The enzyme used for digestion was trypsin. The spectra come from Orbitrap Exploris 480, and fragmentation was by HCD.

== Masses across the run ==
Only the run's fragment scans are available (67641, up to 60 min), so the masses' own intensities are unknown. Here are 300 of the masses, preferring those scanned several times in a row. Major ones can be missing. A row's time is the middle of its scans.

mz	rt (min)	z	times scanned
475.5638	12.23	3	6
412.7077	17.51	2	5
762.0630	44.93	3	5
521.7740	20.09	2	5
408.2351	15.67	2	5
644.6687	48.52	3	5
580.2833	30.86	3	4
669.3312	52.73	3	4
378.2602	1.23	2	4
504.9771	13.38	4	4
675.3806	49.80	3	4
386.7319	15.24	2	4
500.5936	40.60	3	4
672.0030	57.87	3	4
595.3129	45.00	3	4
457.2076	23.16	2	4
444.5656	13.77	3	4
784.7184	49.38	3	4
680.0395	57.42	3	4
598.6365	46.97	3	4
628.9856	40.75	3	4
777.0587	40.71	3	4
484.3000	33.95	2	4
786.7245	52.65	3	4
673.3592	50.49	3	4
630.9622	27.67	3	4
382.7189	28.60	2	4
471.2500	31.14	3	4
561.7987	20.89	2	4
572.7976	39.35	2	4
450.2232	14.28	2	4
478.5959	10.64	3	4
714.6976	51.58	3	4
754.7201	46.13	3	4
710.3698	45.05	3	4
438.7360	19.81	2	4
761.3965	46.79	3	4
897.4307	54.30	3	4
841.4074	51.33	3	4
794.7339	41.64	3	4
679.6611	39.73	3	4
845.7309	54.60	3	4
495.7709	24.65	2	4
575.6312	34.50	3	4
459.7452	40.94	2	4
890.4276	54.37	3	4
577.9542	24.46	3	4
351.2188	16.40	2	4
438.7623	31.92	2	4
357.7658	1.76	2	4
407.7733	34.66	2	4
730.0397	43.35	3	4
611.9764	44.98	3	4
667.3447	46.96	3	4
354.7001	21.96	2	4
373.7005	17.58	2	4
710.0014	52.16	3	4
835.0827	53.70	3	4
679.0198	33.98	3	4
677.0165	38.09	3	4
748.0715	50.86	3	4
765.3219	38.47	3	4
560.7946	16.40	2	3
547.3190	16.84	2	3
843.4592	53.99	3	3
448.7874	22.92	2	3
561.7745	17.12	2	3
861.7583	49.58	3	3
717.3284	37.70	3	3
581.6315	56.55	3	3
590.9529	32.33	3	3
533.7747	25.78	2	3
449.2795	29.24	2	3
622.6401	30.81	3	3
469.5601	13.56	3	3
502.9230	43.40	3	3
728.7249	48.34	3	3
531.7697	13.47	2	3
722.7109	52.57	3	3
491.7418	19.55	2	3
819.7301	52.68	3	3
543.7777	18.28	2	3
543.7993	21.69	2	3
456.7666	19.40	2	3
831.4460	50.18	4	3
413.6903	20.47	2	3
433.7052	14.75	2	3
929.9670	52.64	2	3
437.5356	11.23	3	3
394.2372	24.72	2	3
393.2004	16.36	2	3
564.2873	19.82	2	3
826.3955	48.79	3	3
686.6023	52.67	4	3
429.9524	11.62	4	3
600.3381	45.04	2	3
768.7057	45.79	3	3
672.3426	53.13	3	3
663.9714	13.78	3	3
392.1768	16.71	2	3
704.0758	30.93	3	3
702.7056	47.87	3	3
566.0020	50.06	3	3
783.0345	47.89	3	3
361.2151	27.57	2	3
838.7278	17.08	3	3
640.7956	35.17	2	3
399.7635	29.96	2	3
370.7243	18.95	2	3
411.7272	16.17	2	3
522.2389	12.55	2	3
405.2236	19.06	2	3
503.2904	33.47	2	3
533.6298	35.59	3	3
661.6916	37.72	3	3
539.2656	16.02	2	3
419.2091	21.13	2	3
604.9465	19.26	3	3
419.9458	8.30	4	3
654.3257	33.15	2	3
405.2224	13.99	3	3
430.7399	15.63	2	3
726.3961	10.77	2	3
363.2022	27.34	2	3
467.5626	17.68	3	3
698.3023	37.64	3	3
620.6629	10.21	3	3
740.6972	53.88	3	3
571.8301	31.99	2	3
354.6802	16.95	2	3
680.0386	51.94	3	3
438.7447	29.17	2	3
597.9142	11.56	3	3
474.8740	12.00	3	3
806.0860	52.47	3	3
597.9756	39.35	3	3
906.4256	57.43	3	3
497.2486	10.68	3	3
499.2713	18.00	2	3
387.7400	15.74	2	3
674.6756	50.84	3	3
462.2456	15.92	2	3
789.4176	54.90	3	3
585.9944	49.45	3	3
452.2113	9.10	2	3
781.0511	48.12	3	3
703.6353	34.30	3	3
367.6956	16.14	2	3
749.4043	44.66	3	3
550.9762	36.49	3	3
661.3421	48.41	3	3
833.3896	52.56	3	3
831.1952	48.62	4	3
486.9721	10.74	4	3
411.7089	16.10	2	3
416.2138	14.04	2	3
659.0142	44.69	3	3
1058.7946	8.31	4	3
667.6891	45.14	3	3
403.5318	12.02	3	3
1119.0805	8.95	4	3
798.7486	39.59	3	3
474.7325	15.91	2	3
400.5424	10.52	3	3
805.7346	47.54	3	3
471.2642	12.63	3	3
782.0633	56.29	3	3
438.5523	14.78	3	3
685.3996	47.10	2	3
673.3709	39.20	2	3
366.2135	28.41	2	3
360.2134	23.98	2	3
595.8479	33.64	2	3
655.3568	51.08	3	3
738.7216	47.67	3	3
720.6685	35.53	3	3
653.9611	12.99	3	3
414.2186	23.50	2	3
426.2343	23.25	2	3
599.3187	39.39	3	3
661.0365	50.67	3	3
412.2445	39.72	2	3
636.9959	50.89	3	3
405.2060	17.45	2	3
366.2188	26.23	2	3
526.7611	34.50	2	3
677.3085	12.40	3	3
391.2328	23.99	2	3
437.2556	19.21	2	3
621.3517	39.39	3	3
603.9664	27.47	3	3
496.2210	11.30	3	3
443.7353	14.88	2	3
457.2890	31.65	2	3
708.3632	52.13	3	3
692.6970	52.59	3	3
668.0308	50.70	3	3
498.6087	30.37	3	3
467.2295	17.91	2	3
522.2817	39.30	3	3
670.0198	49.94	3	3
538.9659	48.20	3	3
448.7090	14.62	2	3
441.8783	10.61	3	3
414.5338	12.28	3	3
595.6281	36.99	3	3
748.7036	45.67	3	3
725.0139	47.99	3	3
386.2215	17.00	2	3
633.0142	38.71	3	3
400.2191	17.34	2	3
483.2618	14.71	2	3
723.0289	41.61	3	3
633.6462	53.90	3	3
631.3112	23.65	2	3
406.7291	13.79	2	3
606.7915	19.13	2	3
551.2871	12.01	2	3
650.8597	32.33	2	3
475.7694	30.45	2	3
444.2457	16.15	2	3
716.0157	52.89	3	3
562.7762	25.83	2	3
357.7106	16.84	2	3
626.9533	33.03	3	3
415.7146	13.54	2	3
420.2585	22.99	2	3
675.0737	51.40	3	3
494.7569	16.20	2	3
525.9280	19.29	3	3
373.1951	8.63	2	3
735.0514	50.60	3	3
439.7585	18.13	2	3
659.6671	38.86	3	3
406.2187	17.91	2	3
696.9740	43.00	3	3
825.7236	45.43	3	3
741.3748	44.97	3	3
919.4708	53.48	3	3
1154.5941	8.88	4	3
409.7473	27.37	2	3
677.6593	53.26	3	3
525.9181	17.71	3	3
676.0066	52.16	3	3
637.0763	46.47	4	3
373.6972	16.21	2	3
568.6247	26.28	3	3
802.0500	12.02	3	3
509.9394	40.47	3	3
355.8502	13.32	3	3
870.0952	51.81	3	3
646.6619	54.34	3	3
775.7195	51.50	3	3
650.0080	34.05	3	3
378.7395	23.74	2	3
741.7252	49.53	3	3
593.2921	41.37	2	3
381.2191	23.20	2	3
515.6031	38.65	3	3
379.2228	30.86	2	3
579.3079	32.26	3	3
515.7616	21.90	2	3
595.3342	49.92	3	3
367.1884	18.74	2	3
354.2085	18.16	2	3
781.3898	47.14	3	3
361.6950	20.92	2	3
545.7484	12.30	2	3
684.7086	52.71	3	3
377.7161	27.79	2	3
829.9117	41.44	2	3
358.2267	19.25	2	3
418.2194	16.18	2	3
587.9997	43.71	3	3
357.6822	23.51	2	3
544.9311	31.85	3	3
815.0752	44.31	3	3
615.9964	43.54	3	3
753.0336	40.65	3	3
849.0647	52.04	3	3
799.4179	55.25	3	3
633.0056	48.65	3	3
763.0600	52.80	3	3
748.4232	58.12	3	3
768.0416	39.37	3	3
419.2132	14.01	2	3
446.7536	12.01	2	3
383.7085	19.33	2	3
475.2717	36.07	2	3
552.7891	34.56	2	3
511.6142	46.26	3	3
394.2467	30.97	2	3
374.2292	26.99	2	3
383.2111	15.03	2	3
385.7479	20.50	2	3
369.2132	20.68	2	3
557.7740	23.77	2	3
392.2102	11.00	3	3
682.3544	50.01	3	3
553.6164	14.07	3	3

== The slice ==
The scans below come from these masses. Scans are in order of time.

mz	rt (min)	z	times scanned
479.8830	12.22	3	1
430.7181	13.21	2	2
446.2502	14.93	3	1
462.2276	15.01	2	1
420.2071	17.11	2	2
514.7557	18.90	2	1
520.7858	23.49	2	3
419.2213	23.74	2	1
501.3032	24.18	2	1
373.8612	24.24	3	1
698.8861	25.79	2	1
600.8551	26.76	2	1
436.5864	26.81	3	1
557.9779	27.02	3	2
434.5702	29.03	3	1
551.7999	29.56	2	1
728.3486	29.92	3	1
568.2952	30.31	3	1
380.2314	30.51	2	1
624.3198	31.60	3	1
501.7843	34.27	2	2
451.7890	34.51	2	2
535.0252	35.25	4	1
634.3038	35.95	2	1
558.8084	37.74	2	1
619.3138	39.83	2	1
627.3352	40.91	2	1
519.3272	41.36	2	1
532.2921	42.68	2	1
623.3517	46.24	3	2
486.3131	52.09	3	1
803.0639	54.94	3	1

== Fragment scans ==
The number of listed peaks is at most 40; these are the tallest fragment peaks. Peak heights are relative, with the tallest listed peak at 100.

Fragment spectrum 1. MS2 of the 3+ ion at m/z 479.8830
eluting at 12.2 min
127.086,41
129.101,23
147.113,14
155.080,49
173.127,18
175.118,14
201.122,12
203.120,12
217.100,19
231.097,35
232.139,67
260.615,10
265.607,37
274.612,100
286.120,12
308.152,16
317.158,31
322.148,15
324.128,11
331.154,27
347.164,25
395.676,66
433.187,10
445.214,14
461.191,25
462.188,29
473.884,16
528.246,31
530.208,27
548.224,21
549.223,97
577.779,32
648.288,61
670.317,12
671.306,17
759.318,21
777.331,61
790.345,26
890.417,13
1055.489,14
Candidate peptides:
#1 HADHSLEVSDDGR 0.99
Annotated peaks: 274.612 b5^2+, 549.223 y5, 232.139 y2, 395.676 b7^2+, 648.288 y6, 777.331 y7, 265.607 b5-18^2+, 231.097 b4^2+, 462.188 y4, 331.154 b6^2+, 530.208 b5-18, 790.345 b7, 347.164 y3, 461.191 b4, 759.318 y7-18, 173.127 int(SL-28), 322.148 b6-18^2+, 175.118 y1, 890.417 y8, 201.122 int(SL), 324.128 b3

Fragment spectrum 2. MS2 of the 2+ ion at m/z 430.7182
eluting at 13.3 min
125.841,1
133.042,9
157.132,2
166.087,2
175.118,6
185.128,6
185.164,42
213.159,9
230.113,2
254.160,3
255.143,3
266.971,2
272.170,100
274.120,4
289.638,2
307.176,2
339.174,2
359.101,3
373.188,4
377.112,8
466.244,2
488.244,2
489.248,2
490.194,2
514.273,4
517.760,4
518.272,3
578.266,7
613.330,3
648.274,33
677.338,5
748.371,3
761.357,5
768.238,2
Candidate peptides:
#1 VIC(cam)TDPR 0.99
Annotated peaks: 272.170 y2, 185.164 a2, 648.274 y5, 213.159 b2, 133.042 C(cam) immonium, 377.112 int(C(cam)TD), 175.118 y1, 761.357 y6, 274.120 int(IC(cam)), 373.188 b3, 255.143 y2-17, 359.101 int(C(cam)TD-18), 254.160 y2-18, 490.194 int(IC(cam)TD), 488.244 y4

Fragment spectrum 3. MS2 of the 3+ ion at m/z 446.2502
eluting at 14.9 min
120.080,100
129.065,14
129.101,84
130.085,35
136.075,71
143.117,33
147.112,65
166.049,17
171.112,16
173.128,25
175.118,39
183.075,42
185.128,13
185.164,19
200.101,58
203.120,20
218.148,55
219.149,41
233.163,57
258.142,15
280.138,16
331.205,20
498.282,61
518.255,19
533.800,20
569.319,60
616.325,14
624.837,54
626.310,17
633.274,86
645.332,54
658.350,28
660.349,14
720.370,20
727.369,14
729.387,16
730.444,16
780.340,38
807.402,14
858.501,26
Candidate peptides:
#1 AQAAHQQASLLAK 0.99
Annotated peaks: 129.101 y1-18, 147.112 y1, 498.282 y9^2+, 569.319 y11^2+, 200.101 b2, 218.148 y2, 624.837 y12-17^2+, 183.075 b2-17, 130.085 y1-17, 858.501 y8, 533.800 y10^2+, 280.138 int(AAH), 730.444 y7

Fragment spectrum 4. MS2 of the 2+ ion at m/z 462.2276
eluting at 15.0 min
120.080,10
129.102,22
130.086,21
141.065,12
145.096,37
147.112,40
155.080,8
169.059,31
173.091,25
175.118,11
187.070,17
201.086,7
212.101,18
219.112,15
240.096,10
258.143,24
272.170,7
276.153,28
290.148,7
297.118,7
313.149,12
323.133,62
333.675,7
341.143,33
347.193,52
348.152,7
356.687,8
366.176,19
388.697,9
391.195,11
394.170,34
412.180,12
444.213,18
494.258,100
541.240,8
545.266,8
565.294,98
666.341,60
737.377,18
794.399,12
Candidate peptides:
#1 EGATAFAEK 0.99
Annotated peaks: 494.258 y4, 565.294 y5, 666.341 y6, 347.193 y3, 147.112 y1, 145.096 int(AT-28), 341.143 b4-18, 169.059 b2-18, 276.153 y2, 173.091 int(AT), 258.143 y2-18, 129.102 y1-18, 130.086 y1-17, 737.377 y7, 187.070 b2, 219.112 int(AF), 794.399 y8, 412.180 b5-18, 391.195 int(ATAF), 120.080 F immonium, 240.096 b3-18, 388.697 y8-18^2+, 155.080 int(AT-18), 348.152 int(FAE), 290.148 int(AFA), 201.086 int(AE), 333.675 y6^2+

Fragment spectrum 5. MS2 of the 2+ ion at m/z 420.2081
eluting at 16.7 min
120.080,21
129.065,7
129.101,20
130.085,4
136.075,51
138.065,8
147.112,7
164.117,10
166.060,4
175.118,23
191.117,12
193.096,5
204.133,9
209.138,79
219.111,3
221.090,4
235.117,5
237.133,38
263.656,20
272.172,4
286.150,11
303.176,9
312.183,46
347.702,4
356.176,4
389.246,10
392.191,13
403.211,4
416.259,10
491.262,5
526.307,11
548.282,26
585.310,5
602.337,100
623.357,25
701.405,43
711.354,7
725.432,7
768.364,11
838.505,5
Candidate peptides:
#1 AGYGVGMGK 0.99
Annotated peaks: 136.075 Y immonium, 548.282 y6, 129.101 y1-18, 392.191 y4, 768.364 y8, 204.133 y2, 147.112 y1, 711.354 y7, 129.065 b2, 491.262 y5, 356.176 y7^2+, 130.085 y1-17

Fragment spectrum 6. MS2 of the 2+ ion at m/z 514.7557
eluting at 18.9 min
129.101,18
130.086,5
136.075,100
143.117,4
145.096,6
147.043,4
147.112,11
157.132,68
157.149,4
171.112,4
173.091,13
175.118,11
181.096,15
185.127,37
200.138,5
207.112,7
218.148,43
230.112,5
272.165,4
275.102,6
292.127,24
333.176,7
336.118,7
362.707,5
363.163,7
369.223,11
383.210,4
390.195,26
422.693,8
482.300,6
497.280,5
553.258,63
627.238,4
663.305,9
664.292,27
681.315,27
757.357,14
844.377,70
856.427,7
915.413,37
Candidate peptides:
#1 LAYQYGDAK 0.99
Annotated peaks: 136.075 Y immonium, 844.377 y7, 157.132 a2, 553.258 y5, 218.148 y2, 185.127 b2, 915.413 y8, 664.292 y6-17, 681.315 y6, 390.195 y4, 292.127 int(YQ), 129.101 y1-18, 147.112 y1, 663.305 y6-18, 422.693 y7^2+, 336.118 int(YGD), 363.163 int(AYQ), 333.176 y3, 200.138 y2-18, 130.086 y1-17

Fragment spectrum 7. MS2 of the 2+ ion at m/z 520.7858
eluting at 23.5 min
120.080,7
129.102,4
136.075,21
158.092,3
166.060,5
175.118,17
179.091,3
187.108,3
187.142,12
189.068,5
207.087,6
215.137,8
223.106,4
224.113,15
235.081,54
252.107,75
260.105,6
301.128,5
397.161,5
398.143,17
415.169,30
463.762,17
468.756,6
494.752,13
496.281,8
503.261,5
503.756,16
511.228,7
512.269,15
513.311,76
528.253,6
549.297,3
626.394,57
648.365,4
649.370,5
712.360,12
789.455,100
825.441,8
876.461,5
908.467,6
Candidate peptides:
#1 NHYLPGLAR 0.99
Annotated peaks: 789.455 y7, 513.311 y5, 252.107 b2, 626.394 y6, 235.081 b2-17, 415.169 b3, 136.075 Y immonium, 175.118 y1, 463.762 y8^2+, 398.143 b3-17, 512.269 prec-17^2+, 224.113 a2, 496.281 y5-17, 511.228 b4-17, 528.253 b4, 301.128 int(HY), 397.161 b3-18, 158.092 y1-17

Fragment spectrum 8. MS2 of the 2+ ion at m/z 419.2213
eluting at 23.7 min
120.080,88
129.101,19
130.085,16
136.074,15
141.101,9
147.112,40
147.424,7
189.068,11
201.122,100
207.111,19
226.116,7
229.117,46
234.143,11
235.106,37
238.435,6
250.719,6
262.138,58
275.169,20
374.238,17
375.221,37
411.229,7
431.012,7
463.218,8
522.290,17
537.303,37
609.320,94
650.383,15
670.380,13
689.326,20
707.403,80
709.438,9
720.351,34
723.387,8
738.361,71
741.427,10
Candidate peptides:
#1 VESFLDK 0.99
Annotated peaks: 201.122 a2, 609.320 y5, 120.080 F immonium, 738.361 y6, 262.138 y2, 229.117 b2, 147.112 y1, 375.221 y3, 235.106 int(SF), 720.351 y6-18, 207.111 int(SF-28), 129.101 y1-18, 522.290 y4, 130.085 y1-17, 463.218 b4

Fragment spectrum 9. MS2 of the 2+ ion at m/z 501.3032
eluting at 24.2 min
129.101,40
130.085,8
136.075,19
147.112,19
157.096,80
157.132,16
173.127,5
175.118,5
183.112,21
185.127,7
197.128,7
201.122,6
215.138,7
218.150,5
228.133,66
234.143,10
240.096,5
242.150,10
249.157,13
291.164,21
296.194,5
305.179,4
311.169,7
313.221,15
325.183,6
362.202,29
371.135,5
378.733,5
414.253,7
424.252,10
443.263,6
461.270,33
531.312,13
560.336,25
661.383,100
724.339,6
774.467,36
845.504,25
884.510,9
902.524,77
Candidate peptides:
#1 VGALTVVAGSK 0.99
Annotated peaks: 661.383 y7, 157.096 b2, 902.524 y10, 228.133 b3, 129.101 a2, 774.467 y8, 461.270 y5, 362.202 y4, 845.504 y9, 560.336 y6, 291.164 y3, 183.112 int(TV-18), 147.112 y1, 157.132 int(AL-28), 242.150 int(GAL), 234.143 y2, 424.252 b5-18, 884.510 y10-18, 130.085 y1-17, 414.253 y9-18^2+, 197.128 int(LT-18), 215.138 int(LT), 185.127 int(AL), 201.122 int(TV), 443.263 y5-18, 173.127 int(TV-28), 378.733 y8-18^2+

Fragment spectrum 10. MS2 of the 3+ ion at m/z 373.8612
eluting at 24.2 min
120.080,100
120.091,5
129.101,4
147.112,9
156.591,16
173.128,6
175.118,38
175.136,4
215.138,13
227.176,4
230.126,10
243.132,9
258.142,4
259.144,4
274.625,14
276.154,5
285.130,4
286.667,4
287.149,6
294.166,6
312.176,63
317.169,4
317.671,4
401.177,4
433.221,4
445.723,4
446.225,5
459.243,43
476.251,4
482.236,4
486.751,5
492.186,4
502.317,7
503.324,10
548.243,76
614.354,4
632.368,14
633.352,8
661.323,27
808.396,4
Candidate peptides:
#1 FREDLFHR 0.99
Annotated peaks: 120.080 F immonium, 548.243 b4, 312.176 y2, 459.243 y3, 175.118 y1, 661.323 b5, 156.591 y2^2+, 274.625 b4^2+, 230.126 y3^2+, 294.166 y2-18, 287.149 b2-17, 486.751 y7^2+, 401.177 int(RED), 285.130 int(FH), 433.221 b3, 808.396 b6, 286.667 y4^2+

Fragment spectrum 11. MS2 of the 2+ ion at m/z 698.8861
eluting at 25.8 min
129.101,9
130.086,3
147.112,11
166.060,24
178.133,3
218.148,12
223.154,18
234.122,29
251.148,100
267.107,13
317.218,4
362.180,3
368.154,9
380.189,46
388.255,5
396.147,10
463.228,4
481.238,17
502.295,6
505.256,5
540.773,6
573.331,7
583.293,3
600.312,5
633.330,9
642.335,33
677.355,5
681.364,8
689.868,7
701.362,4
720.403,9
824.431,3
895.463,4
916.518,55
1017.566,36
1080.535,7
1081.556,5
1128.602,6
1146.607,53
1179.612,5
Candidate peptides:
#1 LHETPVFANAVAK 0.99
Annotated peaks: 251.148 b2, 916.518 y9, 1146.607 y11, 380.189 b3, 1017.566 y10, 642.335 y12^2+, 223.154 a2, 481.238 b4, 267.107 int(HE), 218.148 y2, 147.112 y1, 633.330 y12-18^2+, 720.403 y7, 129.101 y1-18, 368.154 int(HET), 689.868 prec-18^2+, 1080.535 b10, 573.331 y6, 502.295 y5, 540.773 b10^2+, 1128.602 y11-18, 1179.612 b11, 600.312 int(PVFANA), 505.256 b9^2+, 677.355 b6, 388.255 y4, 463.228 b4-18, 895.463 b8, 317.218 y3, 362.180 b3-18, 130.086 y1-17, 824.431 b7

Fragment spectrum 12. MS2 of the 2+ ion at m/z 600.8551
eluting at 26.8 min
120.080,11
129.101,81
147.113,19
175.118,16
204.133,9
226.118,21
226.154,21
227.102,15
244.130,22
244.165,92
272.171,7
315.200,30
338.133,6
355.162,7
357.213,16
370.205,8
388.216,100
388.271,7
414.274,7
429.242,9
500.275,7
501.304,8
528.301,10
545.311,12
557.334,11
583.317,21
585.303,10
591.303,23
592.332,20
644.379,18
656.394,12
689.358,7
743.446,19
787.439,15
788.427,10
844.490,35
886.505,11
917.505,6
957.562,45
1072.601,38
Candidate peptides:
#1 KDITVVMVAPK 0.99
Annotated peaks: 244.165 y2, 129.101 y1-18, 1072.601 y10, 844.490 y8, 315.200 y3, 244.130 b2, 226.154 y2-18, 226.118 b2-18, 592.332 prec-17^2+, 743.446 y7, 147.113 y1, 644.379 y6, 357.213 b3, 787.439 b7, 227.102 b2-17, 656.394 b6, 545.311 y5, 886.505 b8, 557.334 b5, 528.301 y10-17^2+, 414.274 y4

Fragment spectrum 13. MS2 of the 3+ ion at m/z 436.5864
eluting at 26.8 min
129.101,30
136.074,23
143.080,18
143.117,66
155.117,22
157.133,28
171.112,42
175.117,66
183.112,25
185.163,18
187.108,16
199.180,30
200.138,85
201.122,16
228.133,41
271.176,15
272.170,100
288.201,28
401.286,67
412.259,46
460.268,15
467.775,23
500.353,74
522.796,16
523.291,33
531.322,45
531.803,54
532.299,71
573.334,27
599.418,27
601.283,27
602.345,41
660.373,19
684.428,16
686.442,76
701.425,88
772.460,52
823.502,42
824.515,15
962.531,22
Candidate peptides:
#1 NLQEHSVVLIR 0.99
Annotated peaks: 200.138 a2, 686.442 y6, 500.353 y4, 532.299 y9-17^2+, 401.286 y3, 175.117 y1, 531.803 y9-18^2+, 412.259 y7^2+, 823.502 y7, 228.133 b2, 288.201 y2, 599.418 y5, 467.775 y8-18^2+, 187.108 int(SV), 271.176 y2-17

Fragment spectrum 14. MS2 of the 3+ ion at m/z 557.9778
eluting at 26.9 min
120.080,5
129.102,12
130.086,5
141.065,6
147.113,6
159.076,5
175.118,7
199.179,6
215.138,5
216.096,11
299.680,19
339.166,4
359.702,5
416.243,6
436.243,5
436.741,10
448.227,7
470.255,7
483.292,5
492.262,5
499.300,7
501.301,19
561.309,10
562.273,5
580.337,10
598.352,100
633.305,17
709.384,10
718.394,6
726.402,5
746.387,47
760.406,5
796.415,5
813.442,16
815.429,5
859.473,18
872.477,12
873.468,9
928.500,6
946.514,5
Candidate peptides:
#1 GGAPAHAALLSQPPGSLK 0.90
Annotated peaks: 598.352 y6, 746.387 b9, 501.301 y5, 299.680 y6^2+, 859.473 b10, 633.305 b8, 813.442 y8, 129.102 y1-18, 216.096 int(SQ), 561.309 int(PAHAAL), 709.384 y7-17, 580.337 y6-18, 448.227 int(PAHAA), 718.394 a9, 147.113 y1, 928.500 b11-18, 946.514 b11, 483.292 y5-18, 130.086 y1-17, 796.415 y8-17, 726.402 y7, 562.273 b7, 339.166 int(PPGS)

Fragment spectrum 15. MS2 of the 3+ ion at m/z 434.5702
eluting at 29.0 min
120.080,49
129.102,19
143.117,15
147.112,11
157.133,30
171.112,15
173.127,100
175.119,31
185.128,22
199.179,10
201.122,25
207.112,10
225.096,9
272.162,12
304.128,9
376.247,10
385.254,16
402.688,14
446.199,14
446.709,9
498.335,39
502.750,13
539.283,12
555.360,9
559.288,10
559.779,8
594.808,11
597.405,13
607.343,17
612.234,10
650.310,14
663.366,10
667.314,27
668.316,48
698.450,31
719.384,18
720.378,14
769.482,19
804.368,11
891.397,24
Candidate peptides:
#1 IALLSHSNFGSR 0.99
Annotated peaks: 120.080 F immonium, 498.335 b5, 175.119 y1, 157.133 a2, 667.314 y6, 891.397 y8, 185.128 b2, 446.199 y8^2+, 402.688 y7^2+, 502.750 y9^2+, 594.808 y11^2+, 804.368 y7, 559.288 y10^2+

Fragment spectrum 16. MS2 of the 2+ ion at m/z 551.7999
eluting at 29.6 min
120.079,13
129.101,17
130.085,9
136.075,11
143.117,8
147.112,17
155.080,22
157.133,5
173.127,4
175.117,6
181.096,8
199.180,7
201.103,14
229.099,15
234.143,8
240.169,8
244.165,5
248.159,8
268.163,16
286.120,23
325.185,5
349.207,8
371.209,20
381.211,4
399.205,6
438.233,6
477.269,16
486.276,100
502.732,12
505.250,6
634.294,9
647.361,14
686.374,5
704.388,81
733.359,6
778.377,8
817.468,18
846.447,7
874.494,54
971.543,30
Candidate peptides:
#1 MPGIGGLGATTK 0.99
Annotated peaks: 486.276 y11^2+, 704.388 y8, 874.494 y10, 971.543 y11, 286.120 b3, 155.080 int(PG), 371.209 a4, 817.468 y9, 147.112 y1, 129.101 y1-18, 268.163 int(PGI), 229.099 b2, 647.361 y7, 201.103 a2, 130.085 y1-17, 349.207 y3, 248.159 y2, 399.205 b4, 686.374 y8-18, 325.185 int(PGIG)

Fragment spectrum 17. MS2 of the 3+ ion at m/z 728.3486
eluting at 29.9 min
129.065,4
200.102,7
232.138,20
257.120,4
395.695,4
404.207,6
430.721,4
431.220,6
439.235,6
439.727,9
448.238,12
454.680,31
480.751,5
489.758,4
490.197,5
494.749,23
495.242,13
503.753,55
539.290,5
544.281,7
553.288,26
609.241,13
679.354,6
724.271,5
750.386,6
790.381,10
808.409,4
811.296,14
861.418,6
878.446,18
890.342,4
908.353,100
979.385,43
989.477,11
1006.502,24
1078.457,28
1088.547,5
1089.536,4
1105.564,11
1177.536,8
Candidate peptides:
#1 QALSHAAAGAQVVAPSDMMDGR 0.99
Annotated peaks: 908.353 y8, 503.753 b11^2+, 979.385 y9, 454.680 y8^2+, 1078.457 y10, 553.288 b12^2+, 1006.502 b11, 494.749 b11-18^2+, 232.138 y2, 878.446 b10, 811.296 y7, 495.242 b11-17^2+, 609.241 y5, 1105.564 b12, 989.477 b11-17, 790.381 b9-17, 439.727 b10^2+, 1177.536 y11, 544.281 b12-18^2+, 200.102 b2, 750.386 b8, 404.207 b9^2+, 861.418 b10-17, 679.354 b7, 490.197 y9^2+, 724.271 y6, 1088.547 b12-17, 890.342 y8-18, 430.721 b10-18^2+, 257.120 int(GAQ), 395.695 b9-17^2+, 129.065 int(AG)

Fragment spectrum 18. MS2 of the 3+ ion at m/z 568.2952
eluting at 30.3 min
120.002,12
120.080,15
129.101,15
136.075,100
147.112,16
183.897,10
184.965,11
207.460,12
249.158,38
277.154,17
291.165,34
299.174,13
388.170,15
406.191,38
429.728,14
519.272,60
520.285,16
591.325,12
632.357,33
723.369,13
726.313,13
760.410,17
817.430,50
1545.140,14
Candidate peptides:
#1 YLGGHGTSLGGAIIDSGK 0.90
Annotated peaks: 136.075 Y immonium, 519.272 y5, 817.430 y9, 406.191 y4, 249.158 a2, 291.165 y3, 632.357 y6, 277.154 b2, 760.410 y8, 147.112 y1, 129.101 y1-18

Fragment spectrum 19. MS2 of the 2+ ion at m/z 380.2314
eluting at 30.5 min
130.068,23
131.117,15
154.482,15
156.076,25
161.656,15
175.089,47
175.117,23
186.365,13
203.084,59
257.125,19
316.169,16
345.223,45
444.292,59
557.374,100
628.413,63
Candidate peptides:
#1 MALVGLR 0.99
Annotated peaks: 557.374 y5, 628.413 y6, 203.084 b2, 444.292 y4, 175.089 a2, 345.223 y3, 175.117 y1, 316.169 b3

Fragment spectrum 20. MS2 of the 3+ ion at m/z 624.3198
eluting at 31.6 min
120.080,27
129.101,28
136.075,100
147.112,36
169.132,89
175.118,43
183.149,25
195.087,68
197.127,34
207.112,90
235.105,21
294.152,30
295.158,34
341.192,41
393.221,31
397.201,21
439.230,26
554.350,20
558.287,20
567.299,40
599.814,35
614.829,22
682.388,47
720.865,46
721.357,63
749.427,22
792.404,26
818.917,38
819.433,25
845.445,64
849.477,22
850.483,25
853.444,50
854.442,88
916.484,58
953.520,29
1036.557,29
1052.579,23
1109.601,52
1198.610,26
Candidate peptides:
#1 AYPVGAGGPGQAYELVGHK 0.90
Annotated peaks: 136.075 Y immonium, 207.112 a2, 845.445 y7, 916.484 y8, 682.388 y6, 720.865 y15^2+, 341.192 y3, 818.917 y17^2+, 147.112 y1, 599.814 y11^2+, 294.152 int(VGH), 129.101 y1-18, 1198.610 y11, 439.230 int(PVGAGG), 235.105 b2

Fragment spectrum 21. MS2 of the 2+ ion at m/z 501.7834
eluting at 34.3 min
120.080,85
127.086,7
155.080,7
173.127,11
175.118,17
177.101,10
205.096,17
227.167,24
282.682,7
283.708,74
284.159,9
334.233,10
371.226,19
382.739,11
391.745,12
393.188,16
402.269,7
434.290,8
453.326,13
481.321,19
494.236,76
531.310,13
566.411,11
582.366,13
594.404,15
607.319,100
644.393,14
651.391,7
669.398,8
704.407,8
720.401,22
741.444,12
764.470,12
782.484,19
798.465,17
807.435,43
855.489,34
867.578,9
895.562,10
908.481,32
Candidate peptides:
#1 FGGPIEALAK 0.99
Annotated peaks: 120.080 F immonium, 855.489 y9, 371.226 y7^2+, 798.465 y8, 205.096 b2, 644.393 y6, 531.310 y5, 741.444 y7, 177.101 a2, 402.269 y4

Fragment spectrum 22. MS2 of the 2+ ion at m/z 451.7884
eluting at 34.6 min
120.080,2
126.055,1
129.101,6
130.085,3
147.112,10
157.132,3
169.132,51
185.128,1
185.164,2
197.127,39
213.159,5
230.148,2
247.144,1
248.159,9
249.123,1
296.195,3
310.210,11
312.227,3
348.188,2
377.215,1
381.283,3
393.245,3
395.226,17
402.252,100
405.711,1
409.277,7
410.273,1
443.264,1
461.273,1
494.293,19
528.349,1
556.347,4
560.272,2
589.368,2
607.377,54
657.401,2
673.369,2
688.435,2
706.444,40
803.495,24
Candidate peptides:
#1 VPVIVFTK 0.99
Annotated peaks: 402.252 y7^2+, 607.377 y5, 169.132 a2, 706.444 y6, 197.127 b2, 803.495 y7, 494.293 y4, 395.226 y3, 310.210 int(PVI), 147.112 y1, 248.159 y2, 409.277 b4, 129.101 y1-18, 213.159 int(VI), 556.347 int(PVIVF), 296.195 b3, 393.245 y7-18^2+, 381.283 a4, 130.085 y1-17, 312.227 int(VIV), 185.164 int(VI-28), 120.080 F immonium, 348.188 int(VFT), 589.368 y5-18, 230.148 y2-18, 688.435 y6-18, 247.144 int(VF), 461.273 int(IVFT), 377.215 y3-18, 249.123 int(FT)

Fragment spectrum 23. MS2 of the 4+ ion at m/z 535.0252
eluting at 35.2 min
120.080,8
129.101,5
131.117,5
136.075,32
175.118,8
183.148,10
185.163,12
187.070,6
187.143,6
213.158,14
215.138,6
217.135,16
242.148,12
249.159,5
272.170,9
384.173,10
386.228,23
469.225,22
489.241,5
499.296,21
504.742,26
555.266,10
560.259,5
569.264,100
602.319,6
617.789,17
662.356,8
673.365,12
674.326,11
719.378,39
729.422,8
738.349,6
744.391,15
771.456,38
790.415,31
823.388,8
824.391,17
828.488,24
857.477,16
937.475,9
Candidate peptides:
#1 RADEAHSIGAEPLAGYLNPR 0.99
Annotated peaks: 569.264 b11^2+, 719.378 y6, 136.075 Y immonium, 790.415 y7, 504.742 b10^2+, 469.225 b9^2+, 499.296 y4, 617.789 b12^2+, 242.148 int(IGA), 674.326 b13^2+, 384.173 b7^2+, 272.170 y2, 662.356 y5, 175.118 y1, 187.070 int(AD), 560.259 b11-18^2+

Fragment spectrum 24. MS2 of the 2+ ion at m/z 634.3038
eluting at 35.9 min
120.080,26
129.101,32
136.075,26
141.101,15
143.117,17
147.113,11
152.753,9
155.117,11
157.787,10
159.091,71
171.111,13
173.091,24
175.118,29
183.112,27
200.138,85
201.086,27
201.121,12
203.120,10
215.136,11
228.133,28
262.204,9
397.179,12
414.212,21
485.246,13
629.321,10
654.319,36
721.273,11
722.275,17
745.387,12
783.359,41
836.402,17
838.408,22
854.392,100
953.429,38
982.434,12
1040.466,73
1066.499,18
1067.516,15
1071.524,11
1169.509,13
Candidate peptides:
#1 NLWAEGTSSFR 0.90
Annotated peaks: 854.392 y8, 200.138 a2, 1040.466 y9, 159.091 W immonium, 783.359 y7, 654.319 y6, 175.118 y1, 228.133 b2, 201.086 int(AE), 120.080 F immonium, 173.091 int(AE-28), 414.212 b3, 485.246 b4

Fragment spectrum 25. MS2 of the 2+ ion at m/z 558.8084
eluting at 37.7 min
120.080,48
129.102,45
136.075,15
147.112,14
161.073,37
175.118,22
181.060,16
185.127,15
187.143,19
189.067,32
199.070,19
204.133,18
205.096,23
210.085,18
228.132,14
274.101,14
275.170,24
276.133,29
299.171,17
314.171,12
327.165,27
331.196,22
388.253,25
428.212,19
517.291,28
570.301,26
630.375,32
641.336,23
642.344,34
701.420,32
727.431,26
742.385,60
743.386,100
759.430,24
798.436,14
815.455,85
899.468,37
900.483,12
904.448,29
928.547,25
Candidate peptides:
#1 GMINALEIAGK 0.99
Annotated peaks: 815.455 y8, 129.102 y1-18, 161.073 a2, 189.067 b2, 701.420 y7, 630.375 y6, 517.291 y5, 928.547 y9, 388.253 y4, 275.170 y3, 428.212 int(NALE), 204.133 y2, 299.171 int(INA), 798.436 y8-17, 147.112 y1, 314.171 int(ALE)

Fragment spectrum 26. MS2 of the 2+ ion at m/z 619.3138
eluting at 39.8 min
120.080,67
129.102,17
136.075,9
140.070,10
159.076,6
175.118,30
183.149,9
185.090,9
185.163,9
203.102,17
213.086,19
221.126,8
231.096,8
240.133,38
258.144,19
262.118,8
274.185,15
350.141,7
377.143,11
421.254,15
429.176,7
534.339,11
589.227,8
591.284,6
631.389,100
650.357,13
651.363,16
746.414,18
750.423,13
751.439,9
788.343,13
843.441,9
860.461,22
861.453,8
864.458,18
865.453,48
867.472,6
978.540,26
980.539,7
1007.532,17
Candidate peptides:
#1 ETFNDPLFVR 0.99
Annotated peaks: 631.389 y5, 120.080 F immonium, 175.118 y1, 860.461 y7, 213.086 b2-18, 746.414 y6, 203.102 a2, 1007.532 y8, 421.254 y3, 274.185 y2, 377.143 int(FND), 534.339 y4, 843.441 y7-17, 262.118 int(FN), 231.096 b2, 589.227 b5-18

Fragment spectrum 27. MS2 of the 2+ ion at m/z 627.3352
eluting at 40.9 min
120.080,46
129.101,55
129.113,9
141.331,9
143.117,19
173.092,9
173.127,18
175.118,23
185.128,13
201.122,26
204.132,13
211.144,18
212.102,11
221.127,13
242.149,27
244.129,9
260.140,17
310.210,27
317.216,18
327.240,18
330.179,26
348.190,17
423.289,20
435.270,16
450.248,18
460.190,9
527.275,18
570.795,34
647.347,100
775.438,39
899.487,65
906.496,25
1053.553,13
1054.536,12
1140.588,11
Candidate peptides:
#1 ISFMKPDFLR 0.90
Annotated peaks: 647.347 y5, 120.080 F immonium, 775.438 y6, 570.795 y9^2+, 201.122 b2, 330.179 b3-18, 906.496 y7, 175.118 y1, 527.275 y8^2+, 173.127 a2, 260.140 int(MK), 348.190 b3, 435.270 y3, 1053.553 y8, 1140.588 y9, 129.113 R immonium

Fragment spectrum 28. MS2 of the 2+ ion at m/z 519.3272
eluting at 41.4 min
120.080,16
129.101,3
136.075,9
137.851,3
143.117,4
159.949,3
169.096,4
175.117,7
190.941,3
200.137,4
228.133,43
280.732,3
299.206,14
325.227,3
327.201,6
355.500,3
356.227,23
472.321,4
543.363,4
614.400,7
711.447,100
Candidate peptides:
#1 GGLVPAALLAR 0.99
Annotated peaks: 711.447 y7, 228.133 b3, 356.227 y7^2+, 299.206 a4, 175.117 y1, 614.400 y6, 327.201 b4, 200.137 a3, 169.096 int(PA), 472.321 y4, 543.363 y5

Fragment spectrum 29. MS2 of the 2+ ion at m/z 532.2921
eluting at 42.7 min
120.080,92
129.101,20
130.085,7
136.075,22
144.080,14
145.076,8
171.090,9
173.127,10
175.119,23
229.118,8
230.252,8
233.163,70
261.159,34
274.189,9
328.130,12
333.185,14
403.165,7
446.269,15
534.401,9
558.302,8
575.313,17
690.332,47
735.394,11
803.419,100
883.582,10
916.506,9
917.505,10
Candidate peptides:
#1 FLLDELASR 0.99
Annotated peaks: 803.419 y7, 120.080 F immonium, 233.163 a2, 690.332 y6, 261.159 b2, 175.119 y1, 575.313 y5, 446.269 y4, 333.185 y3, 917.505 y8 iso1, 916.506 y8, 229.118 int(LD)

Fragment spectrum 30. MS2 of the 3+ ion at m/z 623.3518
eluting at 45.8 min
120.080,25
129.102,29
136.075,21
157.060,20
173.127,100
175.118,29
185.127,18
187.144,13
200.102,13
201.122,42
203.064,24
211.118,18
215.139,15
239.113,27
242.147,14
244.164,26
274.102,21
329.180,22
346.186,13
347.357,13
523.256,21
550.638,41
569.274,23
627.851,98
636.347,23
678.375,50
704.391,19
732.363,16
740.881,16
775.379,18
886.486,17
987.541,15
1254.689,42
Candidate peptides:
#1 SLQALTPGLTHLLGYQR 0.99
Annotated peaks: 173.127 a2, 627.851 y11^2+, 678.375 y12^2+, 201.122 b2, 1254.689 y11, 175.118 y1, 239.113 int(TH), 636.347 y5, 329.180 b3, 136.075 Y immonium, 523.256 y4, 185.127 int(AL), 211.118 int(TH-28), 886.486 y7, 987.541 y8, 215.139 int(LT), 242.147 int(LQ), 200.102 int(QA), 187.144 int(LT-28)

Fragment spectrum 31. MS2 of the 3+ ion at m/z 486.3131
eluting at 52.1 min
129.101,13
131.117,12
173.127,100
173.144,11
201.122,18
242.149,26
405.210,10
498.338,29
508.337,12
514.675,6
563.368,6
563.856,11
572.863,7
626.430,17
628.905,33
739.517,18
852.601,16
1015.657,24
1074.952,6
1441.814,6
Candidate peptides:
#1 TVLQYLLKPILR 0.99
Annotated peaks: 173.127 a2, 628.905 y10^2+, 498.338 y4, 242.149 int(LQ), 1015.657 y8, 201.122 b2, 739.517 y6, 626.430 y5, 852.601 y7, 508.337 y8^2+, 563.856 y9-17^2+, 405.210 int(LQY)

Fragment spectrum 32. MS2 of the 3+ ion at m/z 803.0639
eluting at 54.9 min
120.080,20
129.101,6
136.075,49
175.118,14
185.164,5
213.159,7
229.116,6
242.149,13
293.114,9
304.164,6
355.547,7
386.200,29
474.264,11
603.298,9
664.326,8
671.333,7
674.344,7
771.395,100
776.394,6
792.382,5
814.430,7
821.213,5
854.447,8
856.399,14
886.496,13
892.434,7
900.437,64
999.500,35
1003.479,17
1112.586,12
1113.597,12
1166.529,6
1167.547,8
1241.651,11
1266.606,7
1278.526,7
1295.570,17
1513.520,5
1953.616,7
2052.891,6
Candidate peptides:
#1 LQQLEEDFYELVEPAEVAER 0.99
Annotated peaks: 771.395 y7, 900.437 y8, 136.075 Y immonium, 999.500 y9, 386.200 y7^2+, 120.080 F immonium, 1295.570 b10, 1003.479 b8, 175.118 y1, 856.399 b7, 242.149 b2, 1113.597 y10 iso1, 1112.586 y10, 1241.651 y11, 474.264 y4, 293.114 int(YE), 603.298 y5, 213.159 int(LV), 674.344 y6, 1278.526 b10-17, 229.116 int(VE), 1166.529 b9, 776.394 y13^2+, 304.164 y2, 185.164 int(LV-28)

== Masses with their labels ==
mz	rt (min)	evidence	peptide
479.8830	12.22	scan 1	HADHSLEVSDDGR
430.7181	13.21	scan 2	VIC(cam)TDPR
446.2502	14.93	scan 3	AQAAHQQASLLAK
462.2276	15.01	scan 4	EGATAFAEK
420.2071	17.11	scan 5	AGYGVGMGK
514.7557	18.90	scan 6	LAYQYGDAK
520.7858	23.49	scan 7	NHYLPGLAR
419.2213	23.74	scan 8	VESFLDK
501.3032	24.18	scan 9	VGALTVVAGSK
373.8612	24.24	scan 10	FREDLFHR
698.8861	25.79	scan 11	LHETPVFANAVAK
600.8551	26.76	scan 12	KDITVVMVAPK
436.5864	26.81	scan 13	NLQEHSVVLIR
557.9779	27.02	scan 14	GGAPAHAALLSQPPGSLK
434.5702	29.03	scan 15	IALLSHSNFGSR
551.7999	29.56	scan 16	MPGIGGLGATTK
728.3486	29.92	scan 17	QALSHAAAGAQVVAPSDMMDGR
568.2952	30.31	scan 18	YLGGHGTSLGGAIIDSGK
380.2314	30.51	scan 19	MALVGLR
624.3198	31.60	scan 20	AYPVGAGGPGQAYELVGHK
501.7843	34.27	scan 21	FGGPIEALAK
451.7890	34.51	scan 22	VPVIVFTK
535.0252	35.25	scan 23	RADEAHSIGAEPLAGYLNPR
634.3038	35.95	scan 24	NLWAEGTSSFR
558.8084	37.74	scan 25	GMINALEIAGK
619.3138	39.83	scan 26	ETFNDPLFVR
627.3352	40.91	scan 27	ISFMKPDFLR
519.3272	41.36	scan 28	GGLVPAALLAR
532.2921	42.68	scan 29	FLLDELASR
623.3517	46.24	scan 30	SLQALTPGLTHLLGYQR
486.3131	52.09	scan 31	TVLQYLLKPILR
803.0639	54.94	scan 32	LQQLEEDFYELVEPAEVAER